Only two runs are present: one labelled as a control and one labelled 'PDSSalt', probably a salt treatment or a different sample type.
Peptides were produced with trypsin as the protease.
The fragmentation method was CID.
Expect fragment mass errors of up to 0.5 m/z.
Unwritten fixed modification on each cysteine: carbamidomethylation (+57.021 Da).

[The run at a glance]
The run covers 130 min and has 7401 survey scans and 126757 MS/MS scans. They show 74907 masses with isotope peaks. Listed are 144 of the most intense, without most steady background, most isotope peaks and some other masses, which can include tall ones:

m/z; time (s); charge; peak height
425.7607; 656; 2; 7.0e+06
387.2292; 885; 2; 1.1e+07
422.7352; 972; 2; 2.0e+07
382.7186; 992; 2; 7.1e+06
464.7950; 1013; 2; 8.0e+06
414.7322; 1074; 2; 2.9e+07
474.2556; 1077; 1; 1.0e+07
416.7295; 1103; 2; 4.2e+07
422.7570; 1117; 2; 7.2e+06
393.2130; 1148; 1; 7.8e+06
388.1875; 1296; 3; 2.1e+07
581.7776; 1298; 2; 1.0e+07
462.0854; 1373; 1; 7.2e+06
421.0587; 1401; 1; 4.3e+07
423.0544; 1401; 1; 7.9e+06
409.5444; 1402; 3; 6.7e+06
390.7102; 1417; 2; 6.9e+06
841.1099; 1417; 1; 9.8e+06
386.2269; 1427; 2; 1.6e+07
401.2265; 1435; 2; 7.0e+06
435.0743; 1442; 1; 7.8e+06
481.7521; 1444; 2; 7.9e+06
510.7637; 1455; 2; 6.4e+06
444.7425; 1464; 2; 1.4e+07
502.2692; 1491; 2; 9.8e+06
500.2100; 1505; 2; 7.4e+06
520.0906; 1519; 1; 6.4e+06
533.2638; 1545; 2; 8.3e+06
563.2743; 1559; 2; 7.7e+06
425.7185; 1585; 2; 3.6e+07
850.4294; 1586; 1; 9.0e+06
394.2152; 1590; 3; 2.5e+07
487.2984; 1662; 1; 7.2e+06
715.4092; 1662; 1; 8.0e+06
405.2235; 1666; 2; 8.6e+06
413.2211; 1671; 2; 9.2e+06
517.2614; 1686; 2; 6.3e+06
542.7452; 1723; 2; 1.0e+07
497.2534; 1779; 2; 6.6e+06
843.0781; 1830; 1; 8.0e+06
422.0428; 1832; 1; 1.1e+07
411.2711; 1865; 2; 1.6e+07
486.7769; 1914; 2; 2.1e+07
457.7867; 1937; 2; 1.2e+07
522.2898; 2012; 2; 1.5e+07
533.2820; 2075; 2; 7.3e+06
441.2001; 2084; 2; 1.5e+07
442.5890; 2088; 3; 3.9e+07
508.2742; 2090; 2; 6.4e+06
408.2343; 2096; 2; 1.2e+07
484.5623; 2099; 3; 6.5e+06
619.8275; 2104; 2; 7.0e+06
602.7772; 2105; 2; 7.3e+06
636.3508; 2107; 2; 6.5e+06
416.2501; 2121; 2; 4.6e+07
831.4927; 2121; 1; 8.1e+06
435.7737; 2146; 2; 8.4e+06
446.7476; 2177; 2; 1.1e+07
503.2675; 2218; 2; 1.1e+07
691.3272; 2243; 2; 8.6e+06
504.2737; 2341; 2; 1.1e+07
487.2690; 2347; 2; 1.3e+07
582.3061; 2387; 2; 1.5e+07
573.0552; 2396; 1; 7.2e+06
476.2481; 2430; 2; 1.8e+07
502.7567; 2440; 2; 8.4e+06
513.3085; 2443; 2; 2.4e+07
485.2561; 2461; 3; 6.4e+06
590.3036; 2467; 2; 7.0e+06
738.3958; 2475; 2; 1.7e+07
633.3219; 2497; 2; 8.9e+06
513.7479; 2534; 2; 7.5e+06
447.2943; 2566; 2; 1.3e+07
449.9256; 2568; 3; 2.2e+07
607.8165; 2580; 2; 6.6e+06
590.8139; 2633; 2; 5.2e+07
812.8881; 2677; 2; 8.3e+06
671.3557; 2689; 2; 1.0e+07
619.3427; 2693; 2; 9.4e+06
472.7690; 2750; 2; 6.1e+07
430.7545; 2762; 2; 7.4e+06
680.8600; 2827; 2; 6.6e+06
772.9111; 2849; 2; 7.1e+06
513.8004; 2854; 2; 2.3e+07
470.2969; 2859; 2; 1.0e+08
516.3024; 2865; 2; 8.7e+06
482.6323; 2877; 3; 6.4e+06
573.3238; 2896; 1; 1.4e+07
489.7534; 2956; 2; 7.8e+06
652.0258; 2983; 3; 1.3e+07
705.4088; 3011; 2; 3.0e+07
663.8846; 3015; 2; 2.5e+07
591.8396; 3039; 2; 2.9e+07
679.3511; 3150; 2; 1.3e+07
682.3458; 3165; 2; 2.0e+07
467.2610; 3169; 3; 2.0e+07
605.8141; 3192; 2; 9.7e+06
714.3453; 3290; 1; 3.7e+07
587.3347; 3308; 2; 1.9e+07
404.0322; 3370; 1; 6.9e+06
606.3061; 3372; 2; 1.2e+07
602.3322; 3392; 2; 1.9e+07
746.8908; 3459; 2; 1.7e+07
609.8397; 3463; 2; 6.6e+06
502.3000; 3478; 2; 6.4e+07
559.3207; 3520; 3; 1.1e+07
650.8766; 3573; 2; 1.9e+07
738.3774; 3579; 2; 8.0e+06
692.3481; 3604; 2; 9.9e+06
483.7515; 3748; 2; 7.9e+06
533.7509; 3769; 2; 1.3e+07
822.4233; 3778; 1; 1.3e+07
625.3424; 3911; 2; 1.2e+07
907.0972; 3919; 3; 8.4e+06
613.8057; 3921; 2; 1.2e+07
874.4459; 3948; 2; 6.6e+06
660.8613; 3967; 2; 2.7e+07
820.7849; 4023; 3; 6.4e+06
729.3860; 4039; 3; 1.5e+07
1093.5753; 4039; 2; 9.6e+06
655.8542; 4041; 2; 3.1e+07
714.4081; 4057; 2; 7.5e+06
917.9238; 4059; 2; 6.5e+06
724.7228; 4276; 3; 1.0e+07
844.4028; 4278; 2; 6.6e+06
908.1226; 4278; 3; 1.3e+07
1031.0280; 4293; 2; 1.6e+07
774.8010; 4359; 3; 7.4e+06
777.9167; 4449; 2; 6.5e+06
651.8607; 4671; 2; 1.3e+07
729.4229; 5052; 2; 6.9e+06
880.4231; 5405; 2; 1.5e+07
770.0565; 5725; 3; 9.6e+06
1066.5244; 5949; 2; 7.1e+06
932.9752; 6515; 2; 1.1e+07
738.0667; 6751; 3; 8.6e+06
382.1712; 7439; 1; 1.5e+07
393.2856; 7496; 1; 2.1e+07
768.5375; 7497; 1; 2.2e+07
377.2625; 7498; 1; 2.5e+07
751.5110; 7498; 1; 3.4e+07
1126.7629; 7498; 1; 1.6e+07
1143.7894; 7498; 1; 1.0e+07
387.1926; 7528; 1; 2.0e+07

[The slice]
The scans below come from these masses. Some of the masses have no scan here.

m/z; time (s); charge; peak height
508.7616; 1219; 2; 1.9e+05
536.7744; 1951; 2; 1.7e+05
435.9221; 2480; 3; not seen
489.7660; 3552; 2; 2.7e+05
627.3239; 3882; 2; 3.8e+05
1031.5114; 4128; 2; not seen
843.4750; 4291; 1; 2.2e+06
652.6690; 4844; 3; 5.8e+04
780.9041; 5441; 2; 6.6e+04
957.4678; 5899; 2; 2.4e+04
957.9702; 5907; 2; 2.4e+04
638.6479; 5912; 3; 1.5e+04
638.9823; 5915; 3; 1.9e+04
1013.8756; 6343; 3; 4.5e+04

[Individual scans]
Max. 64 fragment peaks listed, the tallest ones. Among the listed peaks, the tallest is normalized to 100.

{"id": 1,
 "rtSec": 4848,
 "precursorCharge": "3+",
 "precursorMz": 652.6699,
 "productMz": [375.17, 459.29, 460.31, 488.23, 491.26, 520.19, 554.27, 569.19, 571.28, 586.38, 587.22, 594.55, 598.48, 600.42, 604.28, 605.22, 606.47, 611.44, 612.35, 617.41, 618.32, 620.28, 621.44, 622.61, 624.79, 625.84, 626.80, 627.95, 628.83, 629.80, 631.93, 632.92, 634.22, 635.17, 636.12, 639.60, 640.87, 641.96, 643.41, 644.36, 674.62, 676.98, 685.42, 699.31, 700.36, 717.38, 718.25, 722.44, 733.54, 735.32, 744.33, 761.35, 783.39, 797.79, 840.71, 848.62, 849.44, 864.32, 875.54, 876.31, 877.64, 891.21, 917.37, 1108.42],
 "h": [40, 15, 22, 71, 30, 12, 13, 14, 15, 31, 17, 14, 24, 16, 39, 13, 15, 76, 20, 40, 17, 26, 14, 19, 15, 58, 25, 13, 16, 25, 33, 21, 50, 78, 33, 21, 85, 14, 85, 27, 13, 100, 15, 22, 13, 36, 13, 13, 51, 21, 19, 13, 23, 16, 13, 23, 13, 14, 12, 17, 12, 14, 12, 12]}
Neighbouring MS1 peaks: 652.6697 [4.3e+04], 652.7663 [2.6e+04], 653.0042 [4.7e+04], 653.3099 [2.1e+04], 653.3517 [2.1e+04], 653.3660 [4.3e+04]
Leading candidate: FSAAQEELYSLILETNK
Assignment confidence: fairly high
Assigned peaks: {"459.29": "y8++", "491.26": "y4", "520.19": "b9++", "604.28": "y5", "605.22": "y5 13C", "611.44": "b11-H2O++", "620.28": "b11++", "634.22": "b6", "676.98": "b12++", "717.38": "y6", "718.25": "y6 13C", "733.54": "b13++", "797.79": "b14++", "848.62": "b15++", "876.31": "b8", "917.37": "y8"}

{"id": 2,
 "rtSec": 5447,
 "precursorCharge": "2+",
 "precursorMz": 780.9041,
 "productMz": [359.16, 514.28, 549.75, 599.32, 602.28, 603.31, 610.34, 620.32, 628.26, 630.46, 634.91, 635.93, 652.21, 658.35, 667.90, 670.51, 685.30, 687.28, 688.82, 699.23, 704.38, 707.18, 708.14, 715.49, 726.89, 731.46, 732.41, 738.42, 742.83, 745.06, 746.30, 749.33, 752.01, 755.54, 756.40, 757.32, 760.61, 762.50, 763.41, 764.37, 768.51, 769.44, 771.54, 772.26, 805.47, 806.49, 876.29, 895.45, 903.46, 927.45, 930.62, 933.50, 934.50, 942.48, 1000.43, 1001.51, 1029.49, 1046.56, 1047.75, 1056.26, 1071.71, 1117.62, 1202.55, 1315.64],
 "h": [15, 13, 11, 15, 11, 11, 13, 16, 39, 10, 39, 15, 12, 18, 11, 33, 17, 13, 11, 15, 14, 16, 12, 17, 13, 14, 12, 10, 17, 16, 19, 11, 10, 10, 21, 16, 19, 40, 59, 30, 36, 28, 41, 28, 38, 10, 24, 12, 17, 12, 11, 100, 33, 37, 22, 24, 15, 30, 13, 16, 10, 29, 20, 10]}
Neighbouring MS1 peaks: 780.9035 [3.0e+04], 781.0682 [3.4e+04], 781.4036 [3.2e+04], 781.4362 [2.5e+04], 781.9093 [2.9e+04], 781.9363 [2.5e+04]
Leading candidate: DAAGEALGAFDALLAR
Assignment confidence: high
Assigned peaks: {"359.16": "y3", "610.34": "b7-H2O", "628.26": "b7", "658.35": "y6", "685.30": "b8", "756.40": "b9", "771.54": "precursor-H2O++", "805.47": "y7", "806.49": "y7 13C", "903.46": "b10", "933.50": "y9", "934.50": "y9 13C", "1000.43": "b11-H2O", "1046.56": "y10", "1047.75": "y10 13C", "1117.62": "y11", "1202.55": "b13", "1315.64": "b14"}

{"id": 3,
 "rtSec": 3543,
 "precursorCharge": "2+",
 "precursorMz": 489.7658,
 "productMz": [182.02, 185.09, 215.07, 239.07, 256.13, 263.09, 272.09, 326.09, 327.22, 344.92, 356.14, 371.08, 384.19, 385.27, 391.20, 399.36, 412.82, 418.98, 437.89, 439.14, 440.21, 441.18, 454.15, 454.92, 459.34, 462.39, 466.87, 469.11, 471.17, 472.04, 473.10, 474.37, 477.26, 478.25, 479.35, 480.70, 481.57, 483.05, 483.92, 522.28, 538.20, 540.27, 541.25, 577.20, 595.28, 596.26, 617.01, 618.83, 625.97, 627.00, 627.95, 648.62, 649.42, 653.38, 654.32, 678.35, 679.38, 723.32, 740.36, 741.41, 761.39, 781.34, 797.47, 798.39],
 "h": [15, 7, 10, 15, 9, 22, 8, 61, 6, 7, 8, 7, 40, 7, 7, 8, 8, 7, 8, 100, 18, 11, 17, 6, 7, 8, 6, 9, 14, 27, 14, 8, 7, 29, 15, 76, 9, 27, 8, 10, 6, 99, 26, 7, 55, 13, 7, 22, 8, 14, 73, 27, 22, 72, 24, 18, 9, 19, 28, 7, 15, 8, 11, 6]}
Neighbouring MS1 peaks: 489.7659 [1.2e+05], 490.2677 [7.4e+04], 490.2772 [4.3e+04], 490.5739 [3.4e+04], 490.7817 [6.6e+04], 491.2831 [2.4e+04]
Leading candidate: AIAGAGVLSGY
Assignment confidence: high
Assigned peaks: {"182.02": "y1", "185.09": "b2", "239.07": "y2", "256.13": "b3", "326.09": "y3", "384.19": "b5", "385.27": "b5 13C", "439.14": "y4", "440.21": "y4 13C", "480.70": "precursor-H2O++", "522.28": "b7-H2O", "538.20": "y5", "540.27": "b7", "541.25": "b7 13C", "577.20": "y6-H2O", "595.28": "y6", "596.26": "y6 13C", "653.38": "b8", "654.32": "b8 13C", "723.32": "y8", "740.36": "b9", "741.41": "b9 13C", "797.47": "b10", "798.39": "b10 13C"}

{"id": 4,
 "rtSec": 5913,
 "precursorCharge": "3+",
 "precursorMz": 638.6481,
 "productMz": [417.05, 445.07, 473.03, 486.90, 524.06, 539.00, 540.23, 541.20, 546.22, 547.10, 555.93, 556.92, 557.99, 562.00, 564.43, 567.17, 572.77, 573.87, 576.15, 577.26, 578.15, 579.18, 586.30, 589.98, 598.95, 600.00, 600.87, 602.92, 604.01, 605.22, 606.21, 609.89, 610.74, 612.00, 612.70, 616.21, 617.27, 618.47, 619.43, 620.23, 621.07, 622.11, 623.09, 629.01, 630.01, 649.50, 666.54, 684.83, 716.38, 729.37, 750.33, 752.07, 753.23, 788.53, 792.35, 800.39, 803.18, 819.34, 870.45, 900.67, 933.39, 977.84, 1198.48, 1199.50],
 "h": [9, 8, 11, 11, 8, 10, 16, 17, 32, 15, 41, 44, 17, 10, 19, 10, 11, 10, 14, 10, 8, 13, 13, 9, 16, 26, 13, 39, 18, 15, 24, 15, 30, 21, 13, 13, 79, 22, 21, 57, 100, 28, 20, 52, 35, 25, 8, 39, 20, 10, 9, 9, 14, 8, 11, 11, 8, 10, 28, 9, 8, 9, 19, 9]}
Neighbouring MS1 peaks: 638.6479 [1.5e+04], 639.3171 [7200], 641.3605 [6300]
Leading candidate: YLNTMEFIDAVAEELR
Assignment confidence: fairly high
Assigned peaks: {"417.05": "y3", "546.22": "y4", "547.10": "y4 13C", "564.43": "b9++", "600.00": "b10++", "606.21": "b5-NH3", "617.27": "y5", "649.50": "b11++", "684.83": "b12++", "716.38": "y6", "819.34": "y14++", "870.45": "b15++", "1198.48": "b10", "1199.50": "b10 13C"}

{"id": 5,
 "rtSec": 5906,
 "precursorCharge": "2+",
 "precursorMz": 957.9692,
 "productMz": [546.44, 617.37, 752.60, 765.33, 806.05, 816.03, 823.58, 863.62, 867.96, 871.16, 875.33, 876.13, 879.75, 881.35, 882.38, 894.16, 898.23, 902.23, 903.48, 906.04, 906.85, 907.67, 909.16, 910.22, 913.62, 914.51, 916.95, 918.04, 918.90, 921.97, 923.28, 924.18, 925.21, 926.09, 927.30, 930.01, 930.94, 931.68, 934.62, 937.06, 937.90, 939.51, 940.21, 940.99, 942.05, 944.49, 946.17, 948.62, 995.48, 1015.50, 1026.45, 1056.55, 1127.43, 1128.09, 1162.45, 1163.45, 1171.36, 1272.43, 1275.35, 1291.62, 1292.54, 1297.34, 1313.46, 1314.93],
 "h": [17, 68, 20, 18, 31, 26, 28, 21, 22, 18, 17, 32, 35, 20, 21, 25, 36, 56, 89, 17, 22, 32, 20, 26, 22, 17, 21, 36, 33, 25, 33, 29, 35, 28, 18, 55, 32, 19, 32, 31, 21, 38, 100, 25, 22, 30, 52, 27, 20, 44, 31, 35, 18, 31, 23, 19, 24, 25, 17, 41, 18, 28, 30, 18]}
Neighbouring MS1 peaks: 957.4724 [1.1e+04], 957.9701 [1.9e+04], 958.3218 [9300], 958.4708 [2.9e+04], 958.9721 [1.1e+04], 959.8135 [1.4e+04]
Leading candidate: YLNTMEFIDAVAEELR with an M+1 precursor
Assignment confidence: high
Assigned peaks: {"546.44": "y4", "617.37": "y5", "876.13": "y15++", "881.35": "b7-H2O", "882.38": "b7-NH3", "902.23": "y8", "948.62": "precursor-H2O++", "995.48": "b8-NH3", "1015.50": "y9", "1127.43": "b9", "1162.45": "y10", "1163.45": "y10 13C", "1291.62": "y11", "1292.54": "y11 13C"}

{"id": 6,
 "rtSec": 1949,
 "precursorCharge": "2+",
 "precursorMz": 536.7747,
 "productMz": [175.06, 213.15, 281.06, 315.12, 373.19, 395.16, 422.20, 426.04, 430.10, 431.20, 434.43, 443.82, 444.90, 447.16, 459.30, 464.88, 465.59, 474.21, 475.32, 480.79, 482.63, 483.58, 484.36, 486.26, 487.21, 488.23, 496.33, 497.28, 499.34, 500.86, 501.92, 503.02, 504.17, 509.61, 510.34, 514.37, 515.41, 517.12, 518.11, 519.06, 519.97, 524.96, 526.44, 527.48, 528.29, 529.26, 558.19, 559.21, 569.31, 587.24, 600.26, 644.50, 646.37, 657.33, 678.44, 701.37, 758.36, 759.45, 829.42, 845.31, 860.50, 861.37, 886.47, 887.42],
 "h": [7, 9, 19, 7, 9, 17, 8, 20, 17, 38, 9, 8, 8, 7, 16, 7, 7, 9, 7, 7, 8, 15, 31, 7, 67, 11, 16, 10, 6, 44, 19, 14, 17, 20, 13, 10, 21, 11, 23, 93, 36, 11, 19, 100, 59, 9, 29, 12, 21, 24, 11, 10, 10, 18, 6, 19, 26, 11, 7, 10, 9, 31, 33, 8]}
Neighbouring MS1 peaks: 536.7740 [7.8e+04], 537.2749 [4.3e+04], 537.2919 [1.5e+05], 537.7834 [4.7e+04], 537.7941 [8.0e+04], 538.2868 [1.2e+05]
Leading candidate: VSGATVYGYR
Assignment confidence: high
Assigned peaks: {"175.06": "y1", "315.12": "b4", "395.16": "y3", "443.82": "y8++", "487.21": "y9++", "515.41": "b6", "527.48": "precursor-H2O++", "558.19": "y4", "559.21": "y4 13C", "657.33": "y5", "678.44": "b7", "758.36": "y6", "759.45": "y6 13C", "829.42": "y7", "886.47": "y8", "887.42": "y8 13C"}

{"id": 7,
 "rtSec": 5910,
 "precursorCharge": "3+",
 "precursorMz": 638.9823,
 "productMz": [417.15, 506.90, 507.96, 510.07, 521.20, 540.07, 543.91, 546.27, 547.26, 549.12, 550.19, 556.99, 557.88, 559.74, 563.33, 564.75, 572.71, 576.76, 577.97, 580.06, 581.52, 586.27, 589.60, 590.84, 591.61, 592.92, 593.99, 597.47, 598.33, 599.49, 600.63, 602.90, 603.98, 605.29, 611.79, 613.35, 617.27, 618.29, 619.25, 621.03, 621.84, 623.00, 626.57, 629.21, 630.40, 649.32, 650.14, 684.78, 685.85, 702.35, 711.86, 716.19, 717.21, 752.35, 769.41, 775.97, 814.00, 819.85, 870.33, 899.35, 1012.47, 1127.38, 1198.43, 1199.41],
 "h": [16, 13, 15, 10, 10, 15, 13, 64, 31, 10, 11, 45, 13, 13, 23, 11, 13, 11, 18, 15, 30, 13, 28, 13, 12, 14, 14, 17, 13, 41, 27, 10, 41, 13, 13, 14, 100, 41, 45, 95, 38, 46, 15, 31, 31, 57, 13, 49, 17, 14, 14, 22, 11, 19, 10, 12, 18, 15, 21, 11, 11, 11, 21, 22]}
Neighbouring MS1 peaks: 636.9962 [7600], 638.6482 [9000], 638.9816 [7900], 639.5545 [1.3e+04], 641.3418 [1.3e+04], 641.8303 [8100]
Leading candidate: YLNTMEFIDAVAEELR with an M+1 precursor
Assignment confidence: high
Assigned peaks: {"417.15": "y3", "506.90": "b8++", "546.27": "y4", "547.26": "y4 13C", "581.52": "y10++", "599.49": "b10++", "605.29": "b5-H2O", "617.27": "y5", "618.29": "y5 13C", "623.00": "b5", "649.32": "b11++", "684.78": "b12++", "711.86": "y12++", "716.19": "y6", "717.21": "y6 13C", "752.35": "b6", "769.41": "y7-H2O", "814.00": "b14++", "870.33": "b15++", "899.35": "b7", "1012.47": "b8", "1127.38": "b9", "1198.43": "b10"}

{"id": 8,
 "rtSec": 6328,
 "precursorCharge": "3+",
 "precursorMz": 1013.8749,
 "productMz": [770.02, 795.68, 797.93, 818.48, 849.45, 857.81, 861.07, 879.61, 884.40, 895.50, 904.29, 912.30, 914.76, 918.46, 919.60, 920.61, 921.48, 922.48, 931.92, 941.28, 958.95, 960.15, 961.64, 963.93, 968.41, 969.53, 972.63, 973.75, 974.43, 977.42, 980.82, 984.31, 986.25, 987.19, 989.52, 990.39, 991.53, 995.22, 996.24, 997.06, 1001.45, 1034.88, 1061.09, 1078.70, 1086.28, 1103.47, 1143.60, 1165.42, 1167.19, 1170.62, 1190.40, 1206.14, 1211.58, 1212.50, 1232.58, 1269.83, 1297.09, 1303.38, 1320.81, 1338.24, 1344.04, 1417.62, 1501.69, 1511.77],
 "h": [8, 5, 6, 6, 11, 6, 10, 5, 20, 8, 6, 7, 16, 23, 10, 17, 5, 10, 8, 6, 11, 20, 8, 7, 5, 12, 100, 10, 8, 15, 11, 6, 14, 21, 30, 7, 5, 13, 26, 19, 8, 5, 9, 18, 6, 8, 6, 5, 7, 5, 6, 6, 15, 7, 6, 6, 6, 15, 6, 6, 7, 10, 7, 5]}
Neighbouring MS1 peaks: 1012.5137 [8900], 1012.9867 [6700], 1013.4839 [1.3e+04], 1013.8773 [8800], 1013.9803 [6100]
Leading candidate: GELAASAVNAPMVPAEVLSELAPYVVLAEK with an M+1 precursor
Assignment confidence: low
Assigned peaks: {"861.07": "b18++", "884.40": "b10", "914.76": "y17++", "918.46": "y8", "919.60": "y8 13C", "960.15": "b20-H2O++", "972.63": "y9-NH3", "973.75": "y9-NH3 13C", "989.52": "y9", "990.39": "y9 13C", "1061.09": "b22++", "1170.62": "y22++", "1211.58": "b13", "1212.50": "b13 13C"}

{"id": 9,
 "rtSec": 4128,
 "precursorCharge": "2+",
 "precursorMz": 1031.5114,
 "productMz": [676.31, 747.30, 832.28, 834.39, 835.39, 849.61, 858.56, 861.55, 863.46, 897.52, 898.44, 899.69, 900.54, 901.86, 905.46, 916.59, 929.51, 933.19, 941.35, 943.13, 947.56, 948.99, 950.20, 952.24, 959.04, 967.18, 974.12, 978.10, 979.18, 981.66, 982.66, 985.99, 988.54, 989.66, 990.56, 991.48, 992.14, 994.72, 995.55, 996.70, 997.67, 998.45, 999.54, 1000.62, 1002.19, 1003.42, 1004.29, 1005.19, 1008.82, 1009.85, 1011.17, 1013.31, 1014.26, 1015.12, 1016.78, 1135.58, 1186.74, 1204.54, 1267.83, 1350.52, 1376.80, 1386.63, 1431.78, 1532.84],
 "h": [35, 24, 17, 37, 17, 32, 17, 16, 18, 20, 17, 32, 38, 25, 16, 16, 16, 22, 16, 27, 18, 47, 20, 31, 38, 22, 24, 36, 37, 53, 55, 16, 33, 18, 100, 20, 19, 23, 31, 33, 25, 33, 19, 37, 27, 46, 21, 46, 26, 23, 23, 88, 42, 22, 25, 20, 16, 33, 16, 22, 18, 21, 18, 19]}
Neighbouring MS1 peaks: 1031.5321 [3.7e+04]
Leading candidate: SAELETQVQELSAAEESLK
Assignment confidence: high
Assigned peaks: {"676.31": "y6", "747.30": "y7", "834.39": "y8", "835.39": "y8 13C", "858.56": "b8", "929.51": "y9-H2O", "947.56": "y9", "1204.54": "y11", "1386.63": "b13", "1431.78": "y13", "1532.84": "y14"}

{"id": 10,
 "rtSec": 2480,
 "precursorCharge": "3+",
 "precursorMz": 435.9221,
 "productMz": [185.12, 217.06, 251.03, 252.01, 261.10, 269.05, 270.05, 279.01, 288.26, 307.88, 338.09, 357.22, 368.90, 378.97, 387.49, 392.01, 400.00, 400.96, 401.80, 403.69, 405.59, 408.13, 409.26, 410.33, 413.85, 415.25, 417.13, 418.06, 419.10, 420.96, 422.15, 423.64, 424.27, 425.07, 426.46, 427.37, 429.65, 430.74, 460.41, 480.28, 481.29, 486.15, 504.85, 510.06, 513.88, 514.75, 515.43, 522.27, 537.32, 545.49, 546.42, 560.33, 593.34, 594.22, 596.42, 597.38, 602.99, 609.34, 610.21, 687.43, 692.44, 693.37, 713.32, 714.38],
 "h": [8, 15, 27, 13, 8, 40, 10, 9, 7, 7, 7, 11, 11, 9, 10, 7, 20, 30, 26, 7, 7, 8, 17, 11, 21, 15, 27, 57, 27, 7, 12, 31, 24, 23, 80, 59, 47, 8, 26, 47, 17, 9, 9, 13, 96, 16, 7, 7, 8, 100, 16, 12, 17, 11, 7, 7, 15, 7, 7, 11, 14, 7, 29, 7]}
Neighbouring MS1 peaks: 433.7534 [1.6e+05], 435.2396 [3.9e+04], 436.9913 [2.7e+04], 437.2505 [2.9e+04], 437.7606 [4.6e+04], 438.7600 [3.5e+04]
Leading candidate: TDAVVQVIPHVK
Assignment confidence: high
Assigned peaks: {"217.06": "b2", "307.88": "b6++", "357.22": "b7++", "413.85": "b8++", "460.41": "y8++", "480.28": "y4", "481.29": "y4 13C", "486.15": "b5", "510.06": "y9++", "545.49": "y10++", "593.34": "y5", "602.99": "y11++", "692.44": "y6", "693.37": "y6 13C", "713.32": "b7", "714.38": "b7 13C"}

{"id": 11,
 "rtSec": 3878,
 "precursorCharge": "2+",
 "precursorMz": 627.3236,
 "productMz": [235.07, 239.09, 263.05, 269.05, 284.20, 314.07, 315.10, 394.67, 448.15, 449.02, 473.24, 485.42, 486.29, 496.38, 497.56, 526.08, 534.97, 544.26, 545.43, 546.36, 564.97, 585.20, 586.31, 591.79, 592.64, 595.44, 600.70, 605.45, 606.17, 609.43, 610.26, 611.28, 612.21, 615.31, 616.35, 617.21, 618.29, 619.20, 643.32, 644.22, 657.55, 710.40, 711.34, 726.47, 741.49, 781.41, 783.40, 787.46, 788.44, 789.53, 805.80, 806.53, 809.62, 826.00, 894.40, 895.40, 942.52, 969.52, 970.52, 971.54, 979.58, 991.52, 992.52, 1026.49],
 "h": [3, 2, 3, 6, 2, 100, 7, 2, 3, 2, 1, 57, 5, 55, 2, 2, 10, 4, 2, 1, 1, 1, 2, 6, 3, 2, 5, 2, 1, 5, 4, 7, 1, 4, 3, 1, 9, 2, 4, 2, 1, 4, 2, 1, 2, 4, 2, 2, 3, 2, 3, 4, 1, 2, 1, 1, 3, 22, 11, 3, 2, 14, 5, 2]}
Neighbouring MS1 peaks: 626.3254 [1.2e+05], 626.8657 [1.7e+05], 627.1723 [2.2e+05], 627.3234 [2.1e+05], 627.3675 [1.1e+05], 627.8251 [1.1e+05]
Leading candidate: DFPLAVYSVDK
Assignment confidence: high
Assigned peaks: {"235.07": "a2", "263.05": "b2", "448.15": "y4", "496.38": "y9++", "544.26": "b5", "611.28": "y5", "612.21": "y5 13C", "615.31": "a6", "618.29": "precursor-H2O++", "643.32": "b6", "644.22": "b6 13C", "710.40": "y6", "711.34": "y6 13C", "781.41": "y7", "788.44": "b7-H2O", "789.53": "b7-H2O 13C", "806.53": "b7", "991.52": "y9", "992.52": "b9"}

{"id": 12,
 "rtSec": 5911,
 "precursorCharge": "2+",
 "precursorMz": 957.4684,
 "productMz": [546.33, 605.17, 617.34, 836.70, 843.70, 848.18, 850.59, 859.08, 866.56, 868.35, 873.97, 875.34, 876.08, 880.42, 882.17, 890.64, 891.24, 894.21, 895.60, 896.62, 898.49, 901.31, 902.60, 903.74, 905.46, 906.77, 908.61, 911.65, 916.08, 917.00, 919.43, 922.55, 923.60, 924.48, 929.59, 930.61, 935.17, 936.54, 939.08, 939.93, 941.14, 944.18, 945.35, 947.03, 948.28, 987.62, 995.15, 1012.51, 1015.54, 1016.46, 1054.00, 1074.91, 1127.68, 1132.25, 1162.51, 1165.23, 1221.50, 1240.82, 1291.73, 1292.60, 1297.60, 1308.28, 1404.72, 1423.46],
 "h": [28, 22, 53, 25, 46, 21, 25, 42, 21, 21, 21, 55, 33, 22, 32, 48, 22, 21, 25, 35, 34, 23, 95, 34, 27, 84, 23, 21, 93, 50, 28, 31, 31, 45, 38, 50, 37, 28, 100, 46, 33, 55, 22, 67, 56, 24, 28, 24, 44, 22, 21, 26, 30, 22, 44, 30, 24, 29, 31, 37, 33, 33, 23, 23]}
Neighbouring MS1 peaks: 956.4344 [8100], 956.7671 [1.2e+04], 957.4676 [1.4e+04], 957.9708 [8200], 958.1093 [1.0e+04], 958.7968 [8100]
Leading candidate: YLNTMEFIDAVAEELR
Assignment confidence: high
Assigned peaks: {"546.33": "y4", "605.17": "b5-H2O", "617.34": "y5", "876.08": "y15++", "902.60": "y8", "903.74": "y8 13C", "1012.51": "b8", "1015.54": "y9", "1016.46": "y9 13C", "1127.68": "b9", "1162.51": "y10", "1291.73": "y11", "1297.60": "b11", "1404.72": "y12-H2O"}

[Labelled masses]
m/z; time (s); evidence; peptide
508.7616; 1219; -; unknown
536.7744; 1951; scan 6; VSGATVYGYR
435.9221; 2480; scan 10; TDAVVQVIPHVK
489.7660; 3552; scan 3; AIAGAGVLSGY
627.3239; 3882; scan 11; DFPLAVYSVDK
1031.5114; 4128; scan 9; SAELETQVQELSAAEESLK
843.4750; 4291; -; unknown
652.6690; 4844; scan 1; FSAAQEELYSLILETNK
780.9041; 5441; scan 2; DAAGEALGAFDALLAR
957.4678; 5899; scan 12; YLNTMEFIDAVAEELR
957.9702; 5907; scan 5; YLNTMEFIDAVAEELR with an M+1 precursor
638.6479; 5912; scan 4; YLNTMEFIDAVAEELR
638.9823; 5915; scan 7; YLNTMEFIDAVAEELR with an M+1 precursor
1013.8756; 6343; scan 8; GELAASAVNAPMVPAEVLSELAPYVVLAEK with an M+1 precursor (uncertain)